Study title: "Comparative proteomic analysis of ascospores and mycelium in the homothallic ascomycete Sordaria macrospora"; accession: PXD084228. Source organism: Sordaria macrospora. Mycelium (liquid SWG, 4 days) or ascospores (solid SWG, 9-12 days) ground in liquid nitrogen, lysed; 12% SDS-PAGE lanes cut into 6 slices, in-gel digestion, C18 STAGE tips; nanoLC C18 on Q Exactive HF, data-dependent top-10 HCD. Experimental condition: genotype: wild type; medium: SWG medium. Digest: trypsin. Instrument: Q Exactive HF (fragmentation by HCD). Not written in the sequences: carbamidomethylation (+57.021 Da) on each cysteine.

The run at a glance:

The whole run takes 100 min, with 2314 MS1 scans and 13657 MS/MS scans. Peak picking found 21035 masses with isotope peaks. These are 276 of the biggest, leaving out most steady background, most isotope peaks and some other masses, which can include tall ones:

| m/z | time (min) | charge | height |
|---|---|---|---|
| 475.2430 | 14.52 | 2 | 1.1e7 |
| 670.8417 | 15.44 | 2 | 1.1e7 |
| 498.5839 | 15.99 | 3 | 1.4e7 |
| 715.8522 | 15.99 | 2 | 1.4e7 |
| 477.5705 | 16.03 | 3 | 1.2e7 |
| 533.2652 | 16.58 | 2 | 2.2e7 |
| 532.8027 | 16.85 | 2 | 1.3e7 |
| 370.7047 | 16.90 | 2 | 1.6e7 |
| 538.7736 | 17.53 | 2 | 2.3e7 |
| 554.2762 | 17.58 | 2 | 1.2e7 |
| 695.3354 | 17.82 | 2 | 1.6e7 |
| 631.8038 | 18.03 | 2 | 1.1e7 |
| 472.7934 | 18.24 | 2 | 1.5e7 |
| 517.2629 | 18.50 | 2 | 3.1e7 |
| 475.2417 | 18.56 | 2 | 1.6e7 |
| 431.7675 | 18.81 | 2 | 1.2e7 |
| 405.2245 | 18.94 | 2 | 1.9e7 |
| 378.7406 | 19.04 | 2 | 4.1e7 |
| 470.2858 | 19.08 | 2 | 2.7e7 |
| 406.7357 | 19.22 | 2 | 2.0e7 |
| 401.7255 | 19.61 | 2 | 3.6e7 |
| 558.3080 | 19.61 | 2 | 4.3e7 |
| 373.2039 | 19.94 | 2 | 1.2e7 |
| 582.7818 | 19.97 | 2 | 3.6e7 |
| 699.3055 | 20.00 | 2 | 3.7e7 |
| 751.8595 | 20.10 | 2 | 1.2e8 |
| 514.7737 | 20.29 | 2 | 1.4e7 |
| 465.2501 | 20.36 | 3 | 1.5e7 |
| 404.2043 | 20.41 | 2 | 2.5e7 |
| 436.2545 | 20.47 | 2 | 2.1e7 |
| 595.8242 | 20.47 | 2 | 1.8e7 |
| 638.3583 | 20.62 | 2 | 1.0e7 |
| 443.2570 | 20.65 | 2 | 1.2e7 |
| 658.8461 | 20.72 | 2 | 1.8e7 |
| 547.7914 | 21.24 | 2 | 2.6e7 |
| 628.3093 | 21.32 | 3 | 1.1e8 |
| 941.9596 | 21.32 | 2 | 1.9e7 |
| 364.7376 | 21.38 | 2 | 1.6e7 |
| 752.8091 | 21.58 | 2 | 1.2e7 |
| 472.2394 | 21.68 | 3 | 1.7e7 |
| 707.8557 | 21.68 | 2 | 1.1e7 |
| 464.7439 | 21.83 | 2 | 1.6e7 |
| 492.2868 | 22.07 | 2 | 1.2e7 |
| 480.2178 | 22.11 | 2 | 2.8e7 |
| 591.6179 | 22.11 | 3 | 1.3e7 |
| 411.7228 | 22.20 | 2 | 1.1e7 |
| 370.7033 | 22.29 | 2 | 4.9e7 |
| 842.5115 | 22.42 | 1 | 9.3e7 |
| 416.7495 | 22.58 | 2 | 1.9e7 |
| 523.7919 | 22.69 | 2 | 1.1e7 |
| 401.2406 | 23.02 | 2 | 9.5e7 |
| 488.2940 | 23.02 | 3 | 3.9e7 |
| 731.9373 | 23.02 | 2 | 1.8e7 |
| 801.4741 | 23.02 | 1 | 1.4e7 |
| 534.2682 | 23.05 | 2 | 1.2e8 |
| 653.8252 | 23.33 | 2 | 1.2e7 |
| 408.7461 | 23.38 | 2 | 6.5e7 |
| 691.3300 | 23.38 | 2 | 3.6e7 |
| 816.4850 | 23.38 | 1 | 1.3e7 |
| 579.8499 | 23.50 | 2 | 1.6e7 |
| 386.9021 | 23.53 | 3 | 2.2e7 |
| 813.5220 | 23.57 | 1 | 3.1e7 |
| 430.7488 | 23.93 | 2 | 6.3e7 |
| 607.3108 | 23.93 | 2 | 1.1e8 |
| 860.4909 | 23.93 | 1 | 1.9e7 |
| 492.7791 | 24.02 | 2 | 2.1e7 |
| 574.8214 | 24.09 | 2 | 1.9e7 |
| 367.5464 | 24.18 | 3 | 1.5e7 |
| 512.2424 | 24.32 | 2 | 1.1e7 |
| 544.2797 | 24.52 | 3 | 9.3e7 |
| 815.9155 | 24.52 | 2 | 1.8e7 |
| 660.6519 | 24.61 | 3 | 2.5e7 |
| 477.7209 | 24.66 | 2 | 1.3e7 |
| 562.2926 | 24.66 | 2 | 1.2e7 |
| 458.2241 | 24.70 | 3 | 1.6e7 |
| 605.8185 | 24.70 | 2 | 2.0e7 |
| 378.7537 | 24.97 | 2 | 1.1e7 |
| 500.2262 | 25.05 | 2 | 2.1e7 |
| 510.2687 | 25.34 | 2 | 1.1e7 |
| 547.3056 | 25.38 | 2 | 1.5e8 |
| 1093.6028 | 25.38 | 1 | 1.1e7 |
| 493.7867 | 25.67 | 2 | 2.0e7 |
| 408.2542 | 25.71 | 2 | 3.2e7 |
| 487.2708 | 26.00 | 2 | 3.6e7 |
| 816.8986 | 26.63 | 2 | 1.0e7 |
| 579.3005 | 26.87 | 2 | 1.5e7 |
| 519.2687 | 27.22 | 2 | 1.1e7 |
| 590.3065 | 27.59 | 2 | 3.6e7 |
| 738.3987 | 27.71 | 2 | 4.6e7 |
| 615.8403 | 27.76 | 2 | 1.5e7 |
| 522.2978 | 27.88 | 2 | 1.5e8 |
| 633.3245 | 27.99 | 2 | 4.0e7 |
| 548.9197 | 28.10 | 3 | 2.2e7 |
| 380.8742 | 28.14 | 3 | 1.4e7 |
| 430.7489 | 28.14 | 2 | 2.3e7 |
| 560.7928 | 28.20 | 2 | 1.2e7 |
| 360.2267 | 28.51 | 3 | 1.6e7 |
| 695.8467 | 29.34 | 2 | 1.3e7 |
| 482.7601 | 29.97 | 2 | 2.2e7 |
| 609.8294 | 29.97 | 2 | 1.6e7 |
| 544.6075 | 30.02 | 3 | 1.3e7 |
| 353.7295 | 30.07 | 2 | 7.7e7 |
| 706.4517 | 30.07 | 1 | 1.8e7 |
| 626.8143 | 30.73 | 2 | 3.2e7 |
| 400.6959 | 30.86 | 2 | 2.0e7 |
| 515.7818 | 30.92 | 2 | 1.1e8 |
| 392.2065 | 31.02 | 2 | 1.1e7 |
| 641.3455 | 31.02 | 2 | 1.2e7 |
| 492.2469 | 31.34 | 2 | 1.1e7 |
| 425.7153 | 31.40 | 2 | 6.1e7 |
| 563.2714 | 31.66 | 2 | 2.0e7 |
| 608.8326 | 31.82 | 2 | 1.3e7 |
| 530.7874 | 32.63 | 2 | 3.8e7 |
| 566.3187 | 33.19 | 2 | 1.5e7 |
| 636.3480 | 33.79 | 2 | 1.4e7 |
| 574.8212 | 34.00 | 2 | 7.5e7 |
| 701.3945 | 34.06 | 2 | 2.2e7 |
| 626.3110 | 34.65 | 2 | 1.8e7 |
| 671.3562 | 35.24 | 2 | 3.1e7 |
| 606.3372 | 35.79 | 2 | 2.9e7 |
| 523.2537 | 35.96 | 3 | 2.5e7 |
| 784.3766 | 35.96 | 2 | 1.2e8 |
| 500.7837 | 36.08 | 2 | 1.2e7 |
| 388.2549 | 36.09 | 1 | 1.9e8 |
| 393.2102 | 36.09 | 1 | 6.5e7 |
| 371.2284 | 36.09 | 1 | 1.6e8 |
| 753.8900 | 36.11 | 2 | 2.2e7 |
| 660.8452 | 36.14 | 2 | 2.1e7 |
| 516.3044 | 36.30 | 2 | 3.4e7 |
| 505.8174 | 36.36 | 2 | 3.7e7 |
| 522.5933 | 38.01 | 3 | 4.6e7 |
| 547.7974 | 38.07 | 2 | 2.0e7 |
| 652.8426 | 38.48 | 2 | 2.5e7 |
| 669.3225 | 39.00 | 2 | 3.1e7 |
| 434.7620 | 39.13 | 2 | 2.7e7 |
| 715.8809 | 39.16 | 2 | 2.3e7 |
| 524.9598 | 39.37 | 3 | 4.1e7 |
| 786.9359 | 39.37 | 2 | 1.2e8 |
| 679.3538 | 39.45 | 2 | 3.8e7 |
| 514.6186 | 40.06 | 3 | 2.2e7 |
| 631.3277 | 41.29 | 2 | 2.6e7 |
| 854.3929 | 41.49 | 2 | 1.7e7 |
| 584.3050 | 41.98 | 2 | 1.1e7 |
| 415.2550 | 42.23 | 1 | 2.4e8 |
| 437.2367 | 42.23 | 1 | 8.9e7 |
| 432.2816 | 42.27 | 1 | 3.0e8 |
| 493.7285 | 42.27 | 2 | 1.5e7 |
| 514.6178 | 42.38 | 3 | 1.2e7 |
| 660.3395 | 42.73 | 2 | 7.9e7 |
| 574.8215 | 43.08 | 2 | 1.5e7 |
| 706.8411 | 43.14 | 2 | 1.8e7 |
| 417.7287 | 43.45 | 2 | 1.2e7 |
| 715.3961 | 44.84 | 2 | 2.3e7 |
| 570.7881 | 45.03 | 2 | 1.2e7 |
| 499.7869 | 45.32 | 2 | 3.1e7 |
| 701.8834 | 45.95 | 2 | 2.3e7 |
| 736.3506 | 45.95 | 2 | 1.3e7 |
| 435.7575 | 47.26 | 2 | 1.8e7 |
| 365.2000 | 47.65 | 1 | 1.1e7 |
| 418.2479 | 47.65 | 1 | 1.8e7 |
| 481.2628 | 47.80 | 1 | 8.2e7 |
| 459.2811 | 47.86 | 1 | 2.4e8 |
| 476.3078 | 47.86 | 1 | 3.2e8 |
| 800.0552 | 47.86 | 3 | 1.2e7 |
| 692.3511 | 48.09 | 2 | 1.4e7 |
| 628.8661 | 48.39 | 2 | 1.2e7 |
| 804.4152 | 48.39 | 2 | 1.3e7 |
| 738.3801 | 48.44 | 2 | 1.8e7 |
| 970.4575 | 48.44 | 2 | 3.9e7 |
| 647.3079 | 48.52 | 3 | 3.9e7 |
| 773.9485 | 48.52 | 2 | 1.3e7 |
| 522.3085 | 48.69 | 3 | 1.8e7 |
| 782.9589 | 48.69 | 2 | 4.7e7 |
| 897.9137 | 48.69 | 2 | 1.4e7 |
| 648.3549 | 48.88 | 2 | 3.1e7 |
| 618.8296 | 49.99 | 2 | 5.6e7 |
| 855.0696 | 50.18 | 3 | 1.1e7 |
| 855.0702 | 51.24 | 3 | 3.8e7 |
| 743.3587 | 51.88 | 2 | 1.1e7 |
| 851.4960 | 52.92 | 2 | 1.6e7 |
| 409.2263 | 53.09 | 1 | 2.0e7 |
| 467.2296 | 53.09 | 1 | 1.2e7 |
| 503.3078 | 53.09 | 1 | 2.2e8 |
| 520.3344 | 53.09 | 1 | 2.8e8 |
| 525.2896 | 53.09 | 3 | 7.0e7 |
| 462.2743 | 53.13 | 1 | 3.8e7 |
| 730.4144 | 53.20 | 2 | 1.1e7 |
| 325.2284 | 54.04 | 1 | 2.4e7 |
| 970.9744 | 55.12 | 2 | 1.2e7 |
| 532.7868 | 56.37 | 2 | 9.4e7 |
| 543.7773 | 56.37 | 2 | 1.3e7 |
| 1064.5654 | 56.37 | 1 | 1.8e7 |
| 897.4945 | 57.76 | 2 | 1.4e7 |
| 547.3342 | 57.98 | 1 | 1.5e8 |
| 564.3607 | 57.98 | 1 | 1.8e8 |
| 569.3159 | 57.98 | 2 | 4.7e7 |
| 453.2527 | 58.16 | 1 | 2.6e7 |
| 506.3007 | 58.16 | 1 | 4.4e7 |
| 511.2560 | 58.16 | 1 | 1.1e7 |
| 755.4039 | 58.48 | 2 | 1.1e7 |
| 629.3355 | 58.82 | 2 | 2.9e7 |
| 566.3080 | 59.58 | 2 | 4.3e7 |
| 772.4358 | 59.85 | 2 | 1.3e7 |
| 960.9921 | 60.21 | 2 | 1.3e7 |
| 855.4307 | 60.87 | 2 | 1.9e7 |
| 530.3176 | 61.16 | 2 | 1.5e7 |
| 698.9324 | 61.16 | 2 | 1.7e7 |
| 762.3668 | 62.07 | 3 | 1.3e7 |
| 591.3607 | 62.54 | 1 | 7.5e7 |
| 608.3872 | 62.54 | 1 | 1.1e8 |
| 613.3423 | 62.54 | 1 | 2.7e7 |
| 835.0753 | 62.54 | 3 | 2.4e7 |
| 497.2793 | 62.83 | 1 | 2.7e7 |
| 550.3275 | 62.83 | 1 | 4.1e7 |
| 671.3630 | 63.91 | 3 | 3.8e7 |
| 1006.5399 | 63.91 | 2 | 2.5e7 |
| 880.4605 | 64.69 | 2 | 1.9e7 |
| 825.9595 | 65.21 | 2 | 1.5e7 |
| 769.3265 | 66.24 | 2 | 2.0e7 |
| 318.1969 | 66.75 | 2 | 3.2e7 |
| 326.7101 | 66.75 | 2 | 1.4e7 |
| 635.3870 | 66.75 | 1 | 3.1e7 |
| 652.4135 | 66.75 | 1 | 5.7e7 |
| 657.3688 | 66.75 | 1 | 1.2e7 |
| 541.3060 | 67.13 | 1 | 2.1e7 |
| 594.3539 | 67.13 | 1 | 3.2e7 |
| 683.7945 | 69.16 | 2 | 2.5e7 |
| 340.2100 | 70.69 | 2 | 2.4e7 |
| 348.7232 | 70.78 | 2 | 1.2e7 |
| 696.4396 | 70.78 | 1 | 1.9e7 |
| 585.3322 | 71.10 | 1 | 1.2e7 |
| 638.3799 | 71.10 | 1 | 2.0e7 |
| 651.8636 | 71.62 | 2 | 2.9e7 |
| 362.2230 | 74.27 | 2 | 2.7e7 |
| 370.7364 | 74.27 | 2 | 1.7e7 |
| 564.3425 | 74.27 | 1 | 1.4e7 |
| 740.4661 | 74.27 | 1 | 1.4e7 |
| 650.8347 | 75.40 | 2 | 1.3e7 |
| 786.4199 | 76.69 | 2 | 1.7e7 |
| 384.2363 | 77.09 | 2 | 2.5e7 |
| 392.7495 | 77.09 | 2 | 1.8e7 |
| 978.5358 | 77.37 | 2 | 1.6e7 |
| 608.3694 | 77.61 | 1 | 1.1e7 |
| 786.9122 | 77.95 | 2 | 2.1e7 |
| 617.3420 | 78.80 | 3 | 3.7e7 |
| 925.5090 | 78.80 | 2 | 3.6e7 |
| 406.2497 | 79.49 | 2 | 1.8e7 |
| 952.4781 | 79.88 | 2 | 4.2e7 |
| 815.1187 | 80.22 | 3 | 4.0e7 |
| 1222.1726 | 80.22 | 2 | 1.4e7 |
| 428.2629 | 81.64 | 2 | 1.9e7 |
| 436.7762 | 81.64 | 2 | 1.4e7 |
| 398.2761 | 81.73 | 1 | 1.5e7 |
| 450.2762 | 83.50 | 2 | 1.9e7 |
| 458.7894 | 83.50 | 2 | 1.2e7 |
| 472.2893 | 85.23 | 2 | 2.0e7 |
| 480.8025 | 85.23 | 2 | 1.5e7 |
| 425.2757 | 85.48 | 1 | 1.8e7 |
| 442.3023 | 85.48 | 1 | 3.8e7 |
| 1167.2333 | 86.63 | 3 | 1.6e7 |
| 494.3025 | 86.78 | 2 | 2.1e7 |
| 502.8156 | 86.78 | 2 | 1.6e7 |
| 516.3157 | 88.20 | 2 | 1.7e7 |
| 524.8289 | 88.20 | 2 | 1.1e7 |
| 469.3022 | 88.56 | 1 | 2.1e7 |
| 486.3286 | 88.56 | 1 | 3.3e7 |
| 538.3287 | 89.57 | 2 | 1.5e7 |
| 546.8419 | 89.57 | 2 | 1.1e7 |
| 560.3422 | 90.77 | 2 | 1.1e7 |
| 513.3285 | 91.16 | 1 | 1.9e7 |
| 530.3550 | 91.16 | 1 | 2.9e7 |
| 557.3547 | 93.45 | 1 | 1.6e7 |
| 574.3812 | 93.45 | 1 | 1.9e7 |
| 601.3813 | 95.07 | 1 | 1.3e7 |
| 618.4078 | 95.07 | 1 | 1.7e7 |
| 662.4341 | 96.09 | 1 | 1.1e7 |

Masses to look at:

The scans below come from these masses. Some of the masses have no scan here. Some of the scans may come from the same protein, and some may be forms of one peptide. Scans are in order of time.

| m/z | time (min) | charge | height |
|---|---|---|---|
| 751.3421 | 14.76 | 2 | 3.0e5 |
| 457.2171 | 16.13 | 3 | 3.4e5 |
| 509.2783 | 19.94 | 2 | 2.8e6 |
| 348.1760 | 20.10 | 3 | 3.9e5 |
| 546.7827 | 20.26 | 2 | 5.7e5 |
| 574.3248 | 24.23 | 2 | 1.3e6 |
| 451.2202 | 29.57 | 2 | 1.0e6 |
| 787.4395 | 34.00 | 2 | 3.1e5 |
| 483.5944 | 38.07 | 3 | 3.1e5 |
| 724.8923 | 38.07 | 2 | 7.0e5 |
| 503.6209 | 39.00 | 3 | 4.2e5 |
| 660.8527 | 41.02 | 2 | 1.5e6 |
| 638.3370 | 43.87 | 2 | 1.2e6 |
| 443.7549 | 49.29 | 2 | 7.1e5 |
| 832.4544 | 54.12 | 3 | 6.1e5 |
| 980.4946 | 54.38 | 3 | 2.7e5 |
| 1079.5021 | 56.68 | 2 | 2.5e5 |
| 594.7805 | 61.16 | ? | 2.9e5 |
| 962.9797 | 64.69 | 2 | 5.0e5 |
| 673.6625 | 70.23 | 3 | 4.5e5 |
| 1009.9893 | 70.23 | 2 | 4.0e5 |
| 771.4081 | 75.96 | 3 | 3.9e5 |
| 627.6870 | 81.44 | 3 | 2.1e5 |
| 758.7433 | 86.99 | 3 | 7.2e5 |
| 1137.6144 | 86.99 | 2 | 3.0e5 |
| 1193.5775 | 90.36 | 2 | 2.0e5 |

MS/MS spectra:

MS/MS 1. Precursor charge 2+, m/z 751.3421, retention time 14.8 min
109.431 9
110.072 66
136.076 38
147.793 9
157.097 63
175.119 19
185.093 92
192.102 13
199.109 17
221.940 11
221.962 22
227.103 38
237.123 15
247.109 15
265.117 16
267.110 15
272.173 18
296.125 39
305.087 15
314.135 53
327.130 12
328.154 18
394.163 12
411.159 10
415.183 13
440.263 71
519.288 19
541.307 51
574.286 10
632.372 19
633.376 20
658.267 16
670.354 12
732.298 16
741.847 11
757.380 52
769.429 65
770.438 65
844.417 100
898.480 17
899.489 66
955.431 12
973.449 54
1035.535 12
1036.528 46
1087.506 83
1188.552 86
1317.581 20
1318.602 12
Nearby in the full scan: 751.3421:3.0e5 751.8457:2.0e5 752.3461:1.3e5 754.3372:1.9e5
Fragment matches: 157.10 is a2; 175.12 is y1; 185.09 is b2; 199.11 is internal TP; 227.10 is internal PE; 272.17 is y2; 296.13 is b3-H2O; 314.14 is b3; 415.18 is b4; 440.26 is y4; 541.31 is y5; 658.27 is b6; 670.35 is y6; 757.38 is y7; 844.42 is y8; 973.45 is y9; 1087.51 is y10; 1188.55 is y11; 1317.58 is y12
First choice: SPETNESSETPAPR (0.99)
Another precursor seems to contribute: YTEAHEHLTAATR (2+), giving 265.12 is b2; 394.16 is b3; 519.29 is y5; 632.37 is y6; 769.43 is y7; 898.48 is y8; 1035.54 is y9

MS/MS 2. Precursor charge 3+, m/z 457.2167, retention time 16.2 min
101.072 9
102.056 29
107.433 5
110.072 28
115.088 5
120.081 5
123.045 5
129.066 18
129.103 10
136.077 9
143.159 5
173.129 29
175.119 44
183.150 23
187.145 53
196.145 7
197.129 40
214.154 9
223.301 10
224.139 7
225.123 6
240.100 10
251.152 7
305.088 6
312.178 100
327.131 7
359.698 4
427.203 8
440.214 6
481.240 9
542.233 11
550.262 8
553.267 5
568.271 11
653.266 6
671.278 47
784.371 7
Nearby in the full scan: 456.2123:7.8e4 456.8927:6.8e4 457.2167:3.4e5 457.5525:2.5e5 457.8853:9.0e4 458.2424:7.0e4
Fragment matches: 101.07 is a1; 102.06 is imm E; 110.07 is imm H; 175.12 is y1; 214.15 is a2; 224.14 is b2-H2O; 225.12 is b2-NH3; 312.18 is y2; 327.13 is y5-H2O^2+; 427.20 is y3; 481.24 is b4-H2O; 542.23 is y4; 568.27 is b5-H2O; 653.27 is y5-H2O; 671.28 is y5; 784.37 is y6
First choice: QLEQSIEDDHR (0.99)

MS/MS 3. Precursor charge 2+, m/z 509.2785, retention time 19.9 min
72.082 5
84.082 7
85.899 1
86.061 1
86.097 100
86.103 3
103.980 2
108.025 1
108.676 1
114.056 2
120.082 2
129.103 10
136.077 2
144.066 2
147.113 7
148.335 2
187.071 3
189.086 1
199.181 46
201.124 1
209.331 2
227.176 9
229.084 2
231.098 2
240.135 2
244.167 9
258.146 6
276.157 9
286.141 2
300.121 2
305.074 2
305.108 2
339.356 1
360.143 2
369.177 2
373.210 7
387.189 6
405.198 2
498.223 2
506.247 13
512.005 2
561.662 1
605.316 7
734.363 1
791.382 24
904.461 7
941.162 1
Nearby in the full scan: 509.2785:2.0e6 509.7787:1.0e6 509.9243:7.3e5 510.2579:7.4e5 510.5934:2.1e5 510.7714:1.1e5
Fragment matches: 72.08 is imm V; 84.08 is imm K-NH3; 86.10 is imm L/I; 129.10 is y1-H2O; 147.11 is y1; 187.07 is internal GE; 199.18 is a2; 201.12 is internal VT; 227.18 is b2; 231.10 is internal TE; 258.15 is y2-H2O; 276.16 is y2; 286.14 is internal GEV; 360.14 is internal TEE; 387.19 is y3-H2O; 405.20 is y3; 506.25 is y4; 605.32 is y5; 734.36 is y6; 791.38 is y7; 904.46 is y8
First choice: ILGEVTEEK (0.99)

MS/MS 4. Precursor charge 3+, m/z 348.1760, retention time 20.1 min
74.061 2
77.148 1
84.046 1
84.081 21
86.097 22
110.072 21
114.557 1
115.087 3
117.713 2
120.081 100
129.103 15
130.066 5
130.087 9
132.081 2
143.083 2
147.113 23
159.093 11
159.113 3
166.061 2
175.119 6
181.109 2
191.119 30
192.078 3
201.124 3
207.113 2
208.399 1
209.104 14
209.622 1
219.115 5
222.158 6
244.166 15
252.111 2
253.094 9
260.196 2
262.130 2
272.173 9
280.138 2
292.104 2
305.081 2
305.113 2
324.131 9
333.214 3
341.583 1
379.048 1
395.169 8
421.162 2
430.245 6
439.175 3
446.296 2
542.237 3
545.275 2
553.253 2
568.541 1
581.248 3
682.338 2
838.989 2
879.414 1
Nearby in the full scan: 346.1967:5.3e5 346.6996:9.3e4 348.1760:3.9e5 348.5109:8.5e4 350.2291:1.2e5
Fragment matches: 74.06 is y1^2+; 84.08 is imm K-NH3; 110.07 is imm H; 115.09 is internal AA-CO; 120.08 is imm F; 129.10 is y1-H2O; 130.09 is y1-NH3; 143.08 is internal AA; 147.11 is y1; 159.09 is imm W; 181.11 is internal AH-CO; 191.12 is a2; 207.11 is y3-NH3^2+; 209.10 is internal AH; 219.12 is b2; 244.17 is y2; 253.09 is internal HD; 324.13 is internal AHD; 395.17 is internal AAHD; 430.25 is y3; 439.18 is internal HDW; 545.28 is y4; 682.34 is y5
First choice: AFAAHDWPK (0.99)

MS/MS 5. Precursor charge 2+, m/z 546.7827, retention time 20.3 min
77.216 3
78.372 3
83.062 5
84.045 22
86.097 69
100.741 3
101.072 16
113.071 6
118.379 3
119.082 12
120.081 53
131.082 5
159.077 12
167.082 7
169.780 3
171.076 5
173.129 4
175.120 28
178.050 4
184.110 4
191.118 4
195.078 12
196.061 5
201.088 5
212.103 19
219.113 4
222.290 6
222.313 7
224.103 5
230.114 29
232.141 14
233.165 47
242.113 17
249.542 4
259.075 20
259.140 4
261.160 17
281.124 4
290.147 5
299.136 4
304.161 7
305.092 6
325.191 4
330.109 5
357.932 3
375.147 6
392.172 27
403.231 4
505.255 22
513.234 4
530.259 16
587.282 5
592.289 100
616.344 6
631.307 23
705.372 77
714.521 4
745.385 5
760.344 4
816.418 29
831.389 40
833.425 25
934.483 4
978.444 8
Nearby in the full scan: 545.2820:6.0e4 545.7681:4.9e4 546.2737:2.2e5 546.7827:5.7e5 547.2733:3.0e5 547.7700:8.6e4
Fragment matches: 84.05 is imm Q-NH3; 86.10 is imm L/I; 101.07 is imm Q; 131.08 is a2; 159.08 is b2; 175.12 is y1; 212.10 is internal TQ-H2O; 230.11 is internal TQ; 232.14 is y2; 242.11 is b3-H2O; 375.15 is y3-NH3; 392.17 is y3; 505.26 is y4; 592.29 is y5; 705.37 is y6; 816.42 is y7-NH3; 833.43 is y7; 934.48 is y8
First choice: ASTQLSLCGR (0.90)

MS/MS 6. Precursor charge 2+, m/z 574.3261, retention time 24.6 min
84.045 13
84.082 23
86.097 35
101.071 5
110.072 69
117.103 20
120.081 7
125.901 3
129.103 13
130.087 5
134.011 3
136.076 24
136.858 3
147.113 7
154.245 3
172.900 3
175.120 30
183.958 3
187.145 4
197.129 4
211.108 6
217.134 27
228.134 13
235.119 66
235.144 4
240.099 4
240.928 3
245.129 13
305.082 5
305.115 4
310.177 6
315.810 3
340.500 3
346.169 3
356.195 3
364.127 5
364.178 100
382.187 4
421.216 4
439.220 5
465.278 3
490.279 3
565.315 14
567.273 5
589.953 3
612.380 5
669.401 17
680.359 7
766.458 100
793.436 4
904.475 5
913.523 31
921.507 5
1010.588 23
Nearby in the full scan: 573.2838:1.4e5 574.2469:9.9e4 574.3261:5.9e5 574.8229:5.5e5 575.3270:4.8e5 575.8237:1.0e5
Fragment matches: 86.10 is imm L/I; 110.07 is imm H; 120.08 is imm F; 175.12 is y1; 217.13 is internal PF-CO; 235.12 is b2; 245.13 is internal PF; 364.18 is b3-H2O; 382.19 is b3; 565.32 is precursor-H2O^2+; 612.38 is y6; 669.40 is y7; 766.46 is y8; 913.52 is y9; 1010.59 is y10
First choice: HPFPGPGIAVR (0.99)

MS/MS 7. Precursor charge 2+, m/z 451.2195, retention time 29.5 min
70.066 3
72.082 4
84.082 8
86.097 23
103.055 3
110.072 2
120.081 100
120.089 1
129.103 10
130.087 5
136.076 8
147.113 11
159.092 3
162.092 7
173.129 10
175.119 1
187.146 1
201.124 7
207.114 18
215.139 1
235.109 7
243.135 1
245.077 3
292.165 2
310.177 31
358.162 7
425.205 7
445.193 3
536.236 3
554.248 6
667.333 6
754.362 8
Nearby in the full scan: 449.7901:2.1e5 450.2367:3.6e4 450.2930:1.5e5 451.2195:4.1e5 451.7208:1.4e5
Fragment matches: 84.08 is imm K-NH3; 86.10 is imm L/I; 120.08 is imm F; 129.10 is y1-H2O; 130.09 is y1-NH3; 136.08 is imm Y; 147.11 is y1; 173.13 is internal SI-CO; 201.12 is internal SI; 207.11 is a2; 215.14 is internal IE-CO; 235.11 is b2; 243.14 is internal IE; 245.08 is internal ED; 292.17 is y2-H2O; 310.18 is y2; 358.16 is internal IED; 425.21 is y3; 445.19 is internal SIED; 536.24 is y4-H2O; 554.25 is y4; 667.33 is y5; 754.36 is y6
First choice: FSIEDYK (0.99)

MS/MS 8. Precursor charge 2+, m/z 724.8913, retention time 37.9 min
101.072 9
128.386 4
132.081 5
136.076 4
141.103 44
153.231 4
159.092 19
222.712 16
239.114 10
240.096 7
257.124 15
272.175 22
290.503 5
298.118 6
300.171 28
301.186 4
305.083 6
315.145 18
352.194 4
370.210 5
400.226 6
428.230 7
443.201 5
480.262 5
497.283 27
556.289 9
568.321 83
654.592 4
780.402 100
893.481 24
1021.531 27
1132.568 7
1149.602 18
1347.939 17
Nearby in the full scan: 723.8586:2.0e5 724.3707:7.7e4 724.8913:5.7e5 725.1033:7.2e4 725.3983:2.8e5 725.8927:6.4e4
Fragment matches: 101.07 is imm Q; 159.09 is imm W; 257.12 is internal QQ; 272.18 is a2; 300.17 is b2; 315.15 is internal WQ; 370.21 is internal QQL; 400.23 is y4; 428.23 is b3; 443.20 is internal WQQ; 480.26 is y5-NH3; 497.28 is y5; 556.29 is b4; 568.32 is y6; 780.40 is y8; 893.48 is y9; 1132.57 is y11-NH3; 1149.60 is y11
First choice: IWQQLPDAPGPAR (0.99)

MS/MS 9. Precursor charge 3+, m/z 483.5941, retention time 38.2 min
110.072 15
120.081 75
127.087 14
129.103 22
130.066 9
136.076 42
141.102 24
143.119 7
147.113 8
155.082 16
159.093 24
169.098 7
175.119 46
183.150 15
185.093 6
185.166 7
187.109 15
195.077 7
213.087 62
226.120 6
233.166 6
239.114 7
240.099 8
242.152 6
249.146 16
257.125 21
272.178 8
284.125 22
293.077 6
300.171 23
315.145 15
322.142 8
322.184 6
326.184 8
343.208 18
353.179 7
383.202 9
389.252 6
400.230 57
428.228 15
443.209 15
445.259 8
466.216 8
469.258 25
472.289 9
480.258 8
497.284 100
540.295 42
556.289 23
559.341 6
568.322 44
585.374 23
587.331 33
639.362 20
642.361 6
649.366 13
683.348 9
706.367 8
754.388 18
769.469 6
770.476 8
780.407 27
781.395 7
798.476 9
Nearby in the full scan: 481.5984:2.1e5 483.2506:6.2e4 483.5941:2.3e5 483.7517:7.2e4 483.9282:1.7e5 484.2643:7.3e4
Same neutral mass as scan 8, at another charge and at about the same time. The peaks in common include scan 8's b2, b3, b4, y4, y5, y6 and y8.
Fragment matches: 159.09 is imm W; 175.12 is y1; 226.12 is internal APG; 249.15 is y5^2+; 272.18 is a2; 284.13 is internal PDA; 300.17 is b2; 326.18 is y3-NH3; 343.21 is y3; 383.20 is y4-NH3; 400.23 is y4; 428.23 is b3; 480.26 is y5-NH3; 497.28 is y5; 556.29 is b4; 568.32 is y6; 683.35 is y7; 780.41 is y8
First choice: IWQQLPDAPGPAR (0.99)

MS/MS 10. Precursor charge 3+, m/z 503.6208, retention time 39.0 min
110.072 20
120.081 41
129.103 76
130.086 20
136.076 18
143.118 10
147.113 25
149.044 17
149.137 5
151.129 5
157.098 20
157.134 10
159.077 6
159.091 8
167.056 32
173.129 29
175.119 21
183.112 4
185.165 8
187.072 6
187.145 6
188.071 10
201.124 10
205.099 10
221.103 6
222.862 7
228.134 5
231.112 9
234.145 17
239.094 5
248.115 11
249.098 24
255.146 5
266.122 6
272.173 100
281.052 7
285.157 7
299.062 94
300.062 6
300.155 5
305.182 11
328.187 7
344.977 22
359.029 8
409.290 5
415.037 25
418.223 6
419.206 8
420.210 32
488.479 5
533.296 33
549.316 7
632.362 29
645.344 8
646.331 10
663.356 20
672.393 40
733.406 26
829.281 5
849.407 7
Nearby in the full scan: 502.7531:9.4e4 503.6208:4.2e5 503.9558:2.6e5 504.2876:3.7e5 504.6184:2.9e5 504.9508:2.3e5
Fragment matches: 110.07 is imm H; 129.10 is y1-H2O; 130.09 is y1-NH3; 147.11 is y1; 234.15 is y2; 248.12 is b2-H2O; 249.10 is b2-NH3; 266.12 is b2; 285.16 is internal GIN; 300.16 is internal IDA; 305.18 is y3; 328.19 is internal VID; 418.22 is b4-H2O; 419.21 is b4-NH3; 420.21 is y4; 533.30 is y5; 549.32 is b5; 632.36 is y6; 645.34 is b6-H2O; 646.33 is b6-NH3; 663.36 is b6; 733.41 is y7
First choice: QHLGINLTVIDASK (0.99)

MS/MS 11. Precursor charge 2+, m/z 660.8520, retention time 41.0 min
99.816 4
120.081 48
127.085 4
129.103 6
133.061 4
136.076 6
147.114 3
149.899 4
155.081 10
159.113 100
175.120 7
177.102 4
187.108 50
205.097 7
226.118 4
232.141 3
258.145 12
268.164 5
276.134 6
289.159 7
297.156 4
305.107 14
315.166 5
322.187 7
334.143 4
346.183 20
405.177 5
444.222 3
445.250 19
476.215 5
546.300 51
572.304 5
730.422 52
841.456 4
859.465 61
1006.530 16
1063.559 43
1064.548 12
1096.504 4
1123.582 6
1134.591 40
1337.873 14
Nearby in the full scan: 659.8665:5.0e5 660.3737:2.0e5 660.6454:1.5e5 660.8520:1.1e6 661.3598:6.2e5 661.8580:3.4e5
Fragment matches: 120.08 is imm F; 159.11 is a2; 175.12 is y1; 177.10 is internal GF-CO; 187.11 is b2; 205.10 is internal GF; 232.14 is y2; 258.15 is b3; 276.13 is internal AGF; 289.16 is y3; 297.16 is b4-H2O; 315.17 is b4; 346.18 is y4; 405.18 is internal AGFE; 444.22 is b5-H2O; 445.25 is y5; 546.30 is y6; 730.42 is y8; 841.46 is y9-H2O; 859.47 is y9; 1006.53 is y10; 1063.56 is y11; 1134.59 is y12
First choice: SVAGFEAITVGGGR (0.99)

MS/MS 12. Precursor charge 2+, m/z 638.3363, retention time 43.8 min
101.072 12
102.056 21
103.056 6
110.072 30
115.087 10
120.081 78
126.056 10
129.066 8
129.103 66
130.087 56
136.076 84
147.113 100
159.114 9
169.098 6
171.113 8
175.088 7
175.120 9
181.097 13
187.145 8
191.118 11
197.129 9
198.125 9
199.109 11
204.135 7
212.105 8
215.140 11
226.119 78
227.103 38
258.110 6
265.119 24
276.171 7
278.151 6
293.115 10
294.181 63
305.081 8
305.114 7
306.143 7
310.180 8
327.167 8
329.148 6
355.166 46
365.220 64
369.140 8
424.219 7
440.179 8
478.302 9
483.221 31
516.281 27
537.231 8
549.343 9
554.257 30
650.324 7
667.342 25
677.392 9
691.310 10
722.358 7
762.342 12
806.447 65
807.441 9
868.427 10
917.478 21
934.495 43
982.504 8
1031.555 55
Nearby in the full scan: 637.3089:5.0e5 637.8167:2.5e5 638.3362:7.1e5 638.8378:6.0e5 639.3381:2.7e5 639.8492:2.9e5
Fragment matches: 101.07 is imm Q; 102.06 is imm E; 120.08 is imm F; 129.10 is y1-H2O; 130.09 is y1-NH3; 147.11 is y1; 171.11 is internal TP-CO; 181.10 is internal TP-H2O; 198.13 is internal PQ-CO; 199.11 is internal TP; 226.12 is internal PQ; 227.10 is b2-H2O; 258.11 is internal QE; 276.17 is y2-H2O; 294.18 is y2; 327.17 is internal TPQ; 329.15 is internal EQA; 365.22 is y3; 478.30 is y4; 483.22 is internal PQEQ; 516.28 is y9^2+; 549.34 is y5; 554.26 is internal PQEQA; 667.34 is internal PQEQAI; 677.39 is y6; 806.45 is y7; 917.48 is y8-NH3; 934.50 is y8; 1031.56 is y9
First choice: [Acetyl]-TTPQEQAIAFK (0.99)

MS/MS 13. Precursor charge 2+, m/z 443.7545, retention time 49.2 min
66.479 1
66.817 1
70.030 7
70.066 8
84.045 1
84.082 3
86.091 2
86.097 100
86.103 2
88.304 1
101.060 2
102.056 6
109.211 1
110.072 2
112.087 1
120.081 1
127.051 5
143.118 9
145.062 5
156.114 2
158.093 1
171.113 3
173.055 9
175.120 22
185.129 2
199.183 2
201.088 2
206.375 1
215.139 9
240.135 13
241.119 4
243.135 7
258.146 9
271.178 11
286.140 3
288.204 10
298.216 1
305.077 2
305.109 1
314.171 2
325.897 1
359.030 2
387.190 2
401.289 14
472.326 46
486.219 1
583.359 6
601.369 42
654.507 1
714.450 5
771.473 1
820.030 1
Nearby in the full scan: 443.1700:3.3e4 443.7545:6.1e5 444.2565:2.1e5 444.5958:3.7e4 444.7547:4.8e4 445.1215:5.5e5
Fragment matches: 84.05 is imm E-H2O; 86.10 is imm L/I; 102.06 is imm E; 112.09 is imm R-NH3; 143.12 is internal GL-CO; 145.06 is a2; 158.09 is y1-NH3; 171.11 is internal GL; 173.06 is b2; 175.12 is y1; 185.13 is internal AI; 201.09 is internal EA; 215.14 is internal LE-CO; 243.14 is internal LE; 258.15 is a3; 271.18 is y2-NH3; 286.14 is b3; 288.20 is y2; 314.17 is internal LEA; 401.29 is y3; 472.33 is y4; 486.22 is b5; 583.36 is y5-H2O; 601.37 is y5; 714.45 is y6; 771.47 is y7
First choice: N[Deamidated]GLEAIIR (0.99)

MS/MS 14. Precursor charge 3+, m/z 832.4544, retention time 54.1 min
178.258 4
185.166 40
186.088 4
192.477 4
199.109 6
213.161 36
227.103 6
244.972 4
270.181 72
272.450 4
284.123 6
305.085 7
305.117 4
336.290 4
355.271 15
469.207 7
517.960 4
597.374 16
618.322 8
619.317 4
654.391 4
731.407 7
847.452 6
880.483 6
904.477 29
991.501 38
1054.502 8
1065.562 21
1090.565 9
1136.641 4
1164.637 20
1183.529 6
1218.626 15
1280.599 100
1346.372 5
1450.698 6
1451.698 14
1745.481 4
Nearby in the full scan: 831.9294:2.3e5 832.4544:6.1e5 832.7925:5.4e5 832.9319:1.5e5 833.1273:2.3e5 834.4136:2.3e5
Fragment matches: 270.18 is internal LVG; 284.12 is internal GPE; 597.37 is b5; 654.39 is b6; 847.45 is y9; 880.48 is b8; 904.48 is y10; 991.50 is y11; 1065.56 is b10; 1090.57 is y12; 1136.64 is a11; 1164.64 is b11; 1218.63 is y14
First choice: IRDLVGPEGQVLGAVSGGVDSTVAAK (0.90)

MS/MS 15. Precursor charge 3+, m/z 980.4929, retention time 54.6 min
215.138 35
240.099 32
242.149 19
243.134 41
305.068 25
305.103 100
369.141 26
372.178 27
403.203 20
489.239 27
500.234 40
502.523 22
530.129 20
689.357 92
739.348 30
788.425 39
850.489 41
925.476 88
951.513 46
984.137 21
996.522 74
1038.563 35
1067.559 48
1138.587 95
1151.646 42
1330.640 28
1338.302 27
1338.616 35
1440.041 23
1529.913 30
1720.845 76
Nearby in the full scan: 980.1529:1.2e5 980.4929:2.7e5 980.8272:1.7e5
Fragment matches: 215.14 is a2; 242.15 is internal QL; 243.13 is b2; 372.18 is b3; 489.24 is y4; 500.23 is b4; 689.36 is y6; 788.43 is y7; 925.48 is y8; 996.52 is y9; 1067.56 is y10; 1138.59 is y11; 1720.85 is y17
First choice: LEEQLAQGVYSPGGNAWAAAHVSLGEQR with an M+1 precursor (0.90)

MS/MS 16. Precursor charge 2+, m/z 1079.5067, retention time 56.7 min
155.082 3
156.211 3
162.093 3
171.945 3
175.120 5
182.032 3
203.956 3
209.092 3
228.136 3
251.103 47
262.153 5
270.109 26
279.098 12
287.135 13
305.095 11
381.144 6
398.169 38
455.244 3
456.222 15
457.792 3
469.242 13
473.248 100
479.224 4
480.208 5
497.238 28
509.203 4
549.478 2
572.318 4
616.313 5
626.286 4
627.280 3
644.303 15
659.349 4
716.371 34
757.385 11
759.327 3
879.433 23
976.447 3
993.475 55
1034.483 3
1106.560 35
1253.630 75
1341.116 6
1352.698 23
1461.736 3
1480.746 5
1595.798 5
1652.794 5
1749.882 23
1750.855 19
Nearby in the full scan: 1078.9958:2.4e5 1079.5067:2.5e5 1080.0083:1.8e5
Fragment matches: 155.08 is internal PG; 175.12 is y1; 228.14 is internal QV; 251.10 is a2; 262.15 is y2; 270.11 is internal PGD; 279.10 is b2; 398.17 is internal PGDQ; 455.24 is y4-H2O; 456.22 is y4-NH3; 473.25 is y4; 497.24 is y9^2+; 572.32 is y5; 644.30 is internal PGDQVF; 659.35 is y6; 716.37 is y7; 879.43 is y8; 976.45 is y9-NH3; 993.48 is y9; 1106.56 is y10; 1253.63 is y11; 1352.70 is y12; 1480.75 is y13; 1595.80 is y14; 1652.79 is y15; 1749.88 is y16
First choice: DYEPGDQVFINYGSVPNSR with an M+1 precursor (0.99)

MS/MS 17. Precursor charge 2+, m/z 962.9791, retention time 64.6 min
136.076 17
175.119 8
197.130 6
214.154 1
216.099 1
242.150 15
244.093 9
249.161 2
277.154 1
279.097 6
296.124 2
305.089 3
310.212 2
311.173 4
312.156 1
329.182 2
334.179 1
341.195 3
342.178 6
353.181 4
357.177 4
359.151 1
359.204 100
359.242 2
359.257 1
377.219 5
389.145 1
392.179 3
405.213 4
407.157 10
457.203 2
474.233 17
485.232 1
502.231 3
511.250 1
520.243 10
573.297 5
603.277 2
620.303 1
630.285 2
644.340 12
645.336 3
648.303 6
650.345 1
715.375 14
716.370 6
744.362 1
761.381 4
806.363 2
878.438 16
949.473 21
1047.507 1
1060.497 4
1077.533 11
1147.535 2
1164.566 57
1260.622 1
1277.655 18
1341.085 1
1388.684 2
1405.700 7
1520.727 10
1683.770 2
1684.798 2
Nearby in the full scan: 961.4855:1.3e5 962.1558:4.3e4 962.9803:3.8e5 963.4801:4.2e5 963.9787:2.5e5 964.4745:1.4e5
Fragment matches: 136.08 is imm Y; 175.12 is y1; 214.15 is a3; 216.10 is internal SQ; 242.15 is b3; 244.09 is internal DQ; 249.16 is internal LY-CO; 277.15 is internal LY; 279.10 is internal YD; 311.17 is internal QIS-H2O; 312.16 is internal VDP; 329.18 is internal QIS; 334.18 is internal GLY; 341.20 is y3-H2O; 342.18 is y3-NH3; 357.18 is internal DQI; 359.20 is y3; 377.22 is a4; 392.18 is internal LYD; 405.21 is b4; 407.16 is internal YDQ; 457.20 is y4-NH3; 474.23 is y4; 502.23 is b5-H2O; 520.24 is b5; 573.30 is y5; 620.30 is a6; 630.29 is b6-H2O; 644.34 is y6; 648.30 is b6; 715.38 is y7; 744.36 is b7-NH3; 761.38 is b7; 878.44 is y8; 949.47 is y9; 1047.51 is b10; 1060.50 is y10-NH3; 1077.53 is y10; 1147.54 is y11-NH3; 1164.57 is y11; 1260.62 is y12-NH3; 1277.66 is y12; 1388.68 is y13-NH3; 1405.70 is y13; 1520.73 is y14; 1683.77 is y15
First choice: AGLYDQISQAYAAVDPSR (0.99)

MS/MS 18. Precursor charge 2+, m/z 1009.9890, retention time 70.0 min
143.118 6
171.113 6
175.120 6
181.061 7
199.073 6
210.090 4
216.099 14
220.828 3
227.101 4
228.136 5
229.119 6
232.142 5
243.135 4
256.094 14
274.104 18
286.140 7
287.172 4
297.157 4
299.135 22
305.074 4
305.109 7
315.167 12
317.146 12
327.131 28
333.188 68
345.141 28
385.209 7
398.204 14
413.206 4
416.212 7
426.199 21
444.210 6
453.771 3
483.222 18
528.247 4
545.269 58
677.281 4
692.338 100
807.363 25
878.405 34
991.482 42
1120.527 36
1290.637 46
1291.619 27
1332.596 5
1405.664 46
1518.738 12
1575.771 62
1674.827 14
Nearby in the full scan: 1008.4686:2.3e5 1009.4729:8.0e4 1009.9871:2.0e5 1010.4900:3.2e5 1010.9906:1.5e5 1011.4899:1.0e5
Fragment matches: 143.12 is internal AV-CO; 171.11 is internal AV; 175.12 is y1; 199.07 is b2-H2O; 216.10 is internal SGA; 228.14 is internal GAV; 229.12 is internal LD; 232.14 is y2; 243.14 is internal LE; 256.09 is b3-H2O; 274.10 is b3; 286.14 is internal GLD; 315.17 is internal SGAV; 317.15 is a4; 327.13 is b4-H2O; 333.19 is y3; 345.14 is b4; 385.21 is internal VGLD; 416.21 is a5; 426.20 is b5-H2O; 444.21 is b5; 483.22 is b6-H2O; 528.25 is y5-NH3; 545.27 is y5; 692.34 is y6; 807.36 is y7; 878.41 is y8; 991.48 is y9; 1120.53 is y10; 1290.64 is y12; 1405.66 is y13; 1518.74 is y14; 1575.77 is y15; 1674.83 is y16
First choice: ESGAVGLDGLELADFPDTGR (0.99)

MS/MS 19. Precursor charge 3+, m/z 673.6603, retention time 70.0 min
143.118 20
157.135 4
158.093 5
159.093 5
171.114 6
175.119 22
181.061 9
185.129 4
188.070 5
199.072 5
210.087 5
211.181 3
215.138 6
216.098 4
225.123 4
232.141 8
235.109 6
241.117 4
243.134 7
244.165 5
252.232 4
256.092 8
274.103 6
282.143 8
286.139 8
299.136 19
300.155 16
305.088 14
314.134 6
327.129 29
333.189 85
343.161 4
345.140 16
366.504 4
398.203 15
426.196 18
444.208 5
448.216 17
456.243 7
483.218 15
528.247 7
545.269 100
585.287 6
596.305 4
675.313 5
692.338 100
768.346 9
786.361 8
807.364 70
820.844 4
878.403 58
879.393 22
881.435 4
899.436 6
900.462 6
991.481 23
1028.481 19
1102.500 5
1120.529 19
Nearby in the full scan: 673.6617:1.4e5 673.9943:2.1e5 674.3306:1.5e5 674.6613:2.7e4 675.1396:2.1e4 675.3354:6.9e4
The same neutral mass as scan 18, at another charge and at about the same time. The peaks in common include scan 18's y2, y3, y5, y6, y7, y8, y9 and y10.
Fragment matches: 143.12 is internal AV-CO; 157.14 is internal LA-CO; 158.09 is y1-NH3; 171.11 is internal AV; 175.12 is y1; 185.13 is internal LA; 199.07 is b2-H2O; 215.14 is internal LE-CO; 216.10 is y4-NH3^2+; 225.12 is internal LE-H2O; 232.14 is y2; 243.13 is internal LE; 256.09 is b3-H2O; 274.10 is b3; 282.14 is internal GLE-H2O; 286.14 is internal GLD; 300.16 is internal GLE; 314.13 is internal PDT; 327.13 is b4-H2O; 333.19 is y3; 343.16 is internal GLDG; 345.14 is b4; 426.20 is b5-H2O; 444.21 is b5; 448.22 is y4; 483.22 is b6-H2O; 528.25 is y5-NH3; 545.27 is y5; 596.31 is b7-H2O; 675.31 is y6-NH3; 692.34 is y6; 768.35 is b9-H2O; 786.36 is b9; 807.36 is y7; 878.40 is y8; 881.44 is b10-H2O; 899.44 is b10; 991.48 is y9; 1028.48 is b11; 1120.53 is y10
First choice: ESGAVGLDGLELADFPDTGR (0.99)

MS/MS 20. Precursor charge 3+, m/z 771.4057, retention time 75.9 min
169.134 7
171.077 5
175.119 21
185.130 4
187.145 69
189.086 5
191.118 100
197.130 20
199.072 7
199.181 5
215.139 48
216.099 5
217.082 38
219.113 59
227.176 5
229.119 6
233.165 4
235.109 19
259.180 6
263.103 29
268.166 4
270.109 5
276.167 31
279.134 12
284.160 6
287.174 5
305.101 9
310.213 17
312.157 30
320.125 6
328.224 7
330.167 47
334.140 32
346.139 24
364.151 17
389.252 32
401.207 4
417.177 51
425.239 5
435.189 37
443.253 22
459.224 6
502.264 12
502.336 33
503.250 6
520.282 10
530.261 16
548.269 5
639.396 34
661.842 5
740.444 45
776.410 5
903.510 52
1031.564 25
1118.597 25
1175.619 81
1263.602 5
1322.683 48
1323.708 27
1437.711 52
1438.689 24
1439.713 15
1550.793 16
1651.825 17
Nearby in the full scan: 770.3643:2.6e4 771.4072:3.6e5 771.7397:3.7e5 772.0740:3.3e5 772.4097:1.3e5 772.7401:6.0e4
Fragment matches: 175.12 is y1; 187.15 is internal TI-CO; 189.09 is internal DT-CO; 191.12 is a2; 197.13 is internal TI-H2O; 199.07 is internal DT-H2O; 199.18 is internal IL-CO; 215.14 is internal TI; 216.10 is internal SQ; 217.08 is internal DT; 219.11 is b2; 227.18 is internal IL; 229.12 is internal LD; 235.11 is internal FD-CO; 263.10 is internal FD; 276.17 is y2; 310.21 is internal TIL-H2O; 312.16 is internal DTI-H2O; 320.13 is internal DFG; 328.22 is internal TIL; 330.17 is internal DTI; 334.14 is b3; 346.14 is internal FDT-H2O; 364.15 is internal FDT; 389.25 is y3; 417.18 is b4-H2O; 435.19 is b4; 443.25 is y7-H2O^2+; 502.34 is y4; 530.26 is b5-H2O; 548.27 is b5; 639.40 is y5; 661.84 is y11^2+; 740.44 is y6; 903.51 is y7; 1031.56 is y8; 1118.60 is y9; 1175.62 is y10; 1322.68 is y11; 1437.71 is y12; 1550.79 is y13
First choice: AFDTILTLDFGSQYTHLITR (0.99)

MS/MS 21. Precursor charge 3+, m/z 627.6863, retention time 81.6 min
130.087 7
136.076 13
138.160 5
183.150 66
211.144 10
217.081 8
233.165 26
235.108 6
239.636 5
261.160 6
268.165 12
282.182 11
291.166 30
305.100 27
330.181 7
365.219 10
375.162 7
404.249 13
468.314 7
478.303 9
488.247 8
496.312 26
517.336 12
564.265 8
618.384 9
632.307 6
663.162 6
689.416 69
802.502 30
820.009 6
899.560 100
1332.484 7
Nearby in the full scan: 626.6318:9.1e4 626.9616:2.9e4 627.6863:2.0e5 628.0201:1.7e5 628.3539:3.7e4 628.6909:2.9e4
Fragment matches: 130.09 is y1-NH3; 183.15 is internal LP-CO; 211.14 is internal LP; 217.08 is internal SE; 233.17 is a2; 235.11 is internal FS; 261.16 is b2; 282.18 is internal ALP; 291.17 is y3; 330.18 is b3-H2O; 404.25 is y4; 496.31 is internal PLATL; 517.34 is y5; 564.27 is b5; 618.38 is y6; 689.42 is y7; 802.50 is y8; 899.56 is y9
First choice: LFSESFSALPLATLIGSK (0.99)

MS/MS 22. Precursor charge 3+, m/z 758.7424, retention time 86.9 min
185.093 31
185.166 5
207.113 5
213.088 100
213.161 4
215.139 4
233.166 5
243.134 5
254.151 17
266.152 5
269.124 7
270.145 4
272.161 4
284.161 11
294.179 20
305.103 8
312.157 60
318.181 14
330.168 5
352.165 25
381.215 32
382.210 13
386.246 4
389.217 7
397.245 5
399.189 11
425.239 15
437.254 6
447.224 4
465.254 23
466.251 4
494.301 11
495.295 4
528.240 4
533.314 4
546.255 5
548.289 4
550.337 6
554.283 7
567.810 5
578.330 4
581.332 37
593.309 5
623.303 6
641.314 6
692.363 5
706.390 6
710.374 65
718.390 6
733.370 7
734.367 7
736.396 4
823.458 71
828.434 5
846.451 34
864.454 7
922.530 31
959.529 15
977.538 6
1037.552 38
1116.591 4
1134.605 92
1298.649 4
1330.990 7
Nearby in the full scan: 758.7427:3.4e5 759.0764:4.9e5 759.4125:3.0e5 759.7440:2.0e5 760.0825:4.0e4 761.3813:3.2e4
Fragment matches: 185.09 is internal PD-CO; 185.17 is internal VI-CO; 213.09 is internal PD; 213.16 is internal VI; 215.14 is internal TL; 243.13 is internal IE; 254.15 is internal GTL-H2O; 272.16 is internal GTL; 294.18 is y2; 312.16 is internal PDV; 318.18 is b3; 330.17 is internal IES; 352.17 is internal GFF; 381.22 is y3; 389.22 is internal FLQ; 425.24 is internal PDVI; 437.25 is a4; 465.25 is b4; 494.30 is y4; 550.34 is a5; 554.28 is internal PDVIE; 567.81 is y10^2+; 578.33 is b5; 581.33 is y5; 641.31 is internal PDVIES; 692.36 is y6-H2O; 706.39 is b6; 710.37 is y6; 823.46 is y7; 846.45 is b8-H2O; 864.45 is b8; 922.53 is y8; 959.53 is b9-H2O; 977.54 is b9; 1037.55 is y9; 1116.59 is y10-H2O; 1134.61 is y10
First choice: IGFFLQGTLYPDVIESLSFK (0.99)

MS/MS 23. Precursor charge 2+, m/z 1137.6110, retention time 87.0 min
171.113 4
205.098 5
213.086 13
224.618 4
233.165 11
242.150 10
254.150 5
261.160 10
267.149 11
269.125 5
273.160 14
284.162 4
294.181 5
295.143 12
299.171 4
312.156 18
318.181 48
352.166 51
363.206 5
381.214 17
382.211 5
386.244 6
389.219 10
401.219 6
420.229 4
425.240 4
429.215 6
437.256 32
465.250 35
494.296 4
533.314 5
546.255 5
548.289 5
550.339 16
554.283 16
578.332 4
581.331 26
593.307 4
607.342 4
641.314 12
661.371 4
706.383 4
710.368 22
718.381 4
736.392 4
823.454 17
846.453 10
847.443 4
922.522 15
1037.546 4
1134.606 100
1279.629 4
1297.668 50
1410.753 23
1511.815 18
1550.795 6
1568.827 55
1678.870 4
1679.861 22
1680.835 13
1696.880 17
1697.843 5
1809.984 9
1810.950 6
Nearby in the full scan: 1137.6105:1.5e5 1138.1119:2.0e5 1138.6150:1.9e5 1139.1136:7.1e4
Same neutral mass as scan 22, at another charge and at about the same time. The peaks in common include scan 22's y3, y4, y5, y6, y7, y8, y9 and y10.
Fragment matches: 171.11 is b2; 205.10 is internal GF; 213.09 is internal PD; 233.17 is internal FL-CO; 242.15 is internal LQ; 261.16 is internal FL; 267.15 is internal FF-CO; 294.18 is y2; 295.14 is internal FF; 299.17 is internal LQG; 312.16 is internal PDV; 318.18 is b3; 352.17 is internal GFF; 363.21 is y3-H2O; 381.21 is y3; 389.22 is internal FLQ; 425.24 is internal PDVI; 437.26 is a4; 465.25 is b4; 494.30 is y4; 550.34 is a5; 554.28 is internal PDVIE; 578.33 is b5; 581.33 is y5; 641.31 is internal PDVIES; 706.38 is b6; 710.37 is y6; 823.45 is y7; 846.45 is b8-H2O; 847.44 is b8-NH3; 922.52 is y8; 1037.55 is y9; 1134.61 is y10; 1297.67 is y11; 1410.75 is y12; 1511.82 is y13; 1550.80 is y14-H2O; 1568.83 is y14; 1678.87 is y15-H2O; 1679.86 is y15-NH3; 1696.88 is y15; 1809.98 is y16
First choice: IGFFLQGTLYPDVIESLSFK (0.99)

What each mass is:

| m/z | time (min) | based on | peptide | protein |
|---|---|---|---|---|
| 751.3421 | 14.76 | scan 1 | SPETNESSETPAPR | Uncharacterized protein (A0A8S9A1E8) |
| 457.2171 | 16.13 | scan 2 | QLEQSIEDDHR | Suppressor of anucleate metulae protein B (A0A8S9A2U7) |
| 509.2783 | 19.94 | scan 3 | ILGEVTEEK | GMP synthase [glutamine-hydrolyzing] (A0A8S8ZY63) |
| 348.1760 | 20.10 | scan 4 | AFAAHDWPK | Serine/threonine-protein phosphatase (A0A8S9A1T8) |
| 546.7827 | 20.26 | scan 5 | ASTQLSLCGR | Suppressor of anucleate metulae protein B (A0A8S9A2U7) |
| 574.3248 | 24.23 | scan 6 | HPFPGPGIAVR | GMP synthase [glutamine-hydrolyzing] (A0A8S8ZY63) |
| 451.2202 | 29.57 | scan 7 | FSIEDYK | Suppressor of anucleate metulae protein B (A0A8S9A2U7) |
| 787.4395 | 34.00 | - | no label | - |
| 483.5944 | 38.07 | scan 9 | IWQQLPDAPGPAR | Uncharacterized protein (A0A8S9A1E8) |
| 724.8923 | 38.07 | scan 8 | IWQQLPDAPGPAR | Uncharacterized protein (A0A8S9A1E8) |
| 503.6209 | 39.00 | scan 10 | QHLGINLTVIDASK | GMP synthase [glutamine-hydrolyzing] (A0A8S8ZY63) |
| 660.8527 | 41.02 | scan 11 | SVAGFEAITVGGGR | Uncharacterized protein (A0A8S9A1E8) |
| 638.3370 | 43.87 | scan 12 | [Acetyl]-TTPQEQAIAFK | Serine/threonine-protein phosphatase (A0A8S9A1T8) |
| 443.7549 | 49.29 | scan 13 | N[Deamidated]GLEAIIR | Serine/threonine-protein phosphatase (A0A8S9A1T8) |
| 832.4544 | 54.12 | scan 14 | IRDLVGPEGQVLGAVSGGVDSTVAAK | GMP synthase [glutamine-hydrolyzing] (A0A8S8ZY63) |
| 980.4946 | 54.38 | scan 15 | LEEQLAQGVYSPGGNAWAAAHVSLGEQR with an M+1 precursor | Suppressor of anucleate metulae protein B (A0A8S9A2U7) |
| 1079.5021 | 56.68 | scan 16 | DYEPGDQVFINYGSVPNSR with an M+1 precursor | Suppressor of anucleate metulae protein B (A0A8S9A2U7) |
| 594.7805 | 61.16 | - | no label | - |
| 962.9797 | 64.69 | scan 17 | AGLYDQISQAYAAVDPSR | GMP synthase [glutamine-hydrolyzing] (A0A8S8ZY63) |
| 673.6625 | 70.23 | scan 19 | ESGAVGLDGLELADFPDTGR | Suppressor of anucleate metulae protein B (A0A8S9A2U7) |
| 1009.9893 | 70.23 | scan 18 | ESGAVGLDGLELADFPDTGR | Suppressor of anucleate metulae protein B (A0A8S9A2U7) |
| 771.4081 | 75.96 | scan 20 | AFDTILTLDFGSQYTHLITR | GMP synthase [glutamine-hydrolyzing] (A0A8S8ZY63) |
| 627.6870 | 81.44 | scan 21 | LFSESFSALPLATLIGSK | Serine/threonine-protein phosphatase (A0A8S9A1T8) |
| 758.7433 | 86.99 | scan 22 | IGFFLQGTLYPDVIESLSFK | GMP synthase [glutamine-hydrolyzing] (A0A8S8ZY63) |
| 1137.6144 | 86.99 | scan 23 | IGFFLQGTLYPDVIESLSFK | GMP synthase [glutamine-hydrolyzing] (A0A8S8ZY63) |
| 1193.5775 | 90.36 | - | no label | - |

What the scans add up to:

- Scans 1, 8, 9 and 11: 3 peptides of Uncharacterized protein (SMACR_03236, A0A8S9A1E8). These scans cover residues 113-126, 304-316 and 410-423 of its 542 residues.
- Scans 2, 5, 7, 15, 16, 18 and 19: 6 peptides of Suppressor of anucleate metulae protein B (SMACR_06115, A0A8S9A2U7). These scans cover residues 16-35, 139-149, 168-174, 231-249, 367-394 and 428-437 of its 465 residues.
- Scans 3, 6, 10, 14, 17, 20, 22 and 23: 7 peptides of GMP synthase [glutamine-hydrolyzing] (SMACR_09163, A0A8S8ZY63). These scans cover residues 13-32, 225-250, 284-297, 344-363, 419-438 and 456-473 of its 543 residues.
- Scans 4, 12, 13 and 21: 4 peptides of Serine/threonine-protein phosphatase (SMACR_04499, A0A8S9A1T8). These scans cover residues 2-12, 18-26, 309-326 and 399-406 of its 479 residues.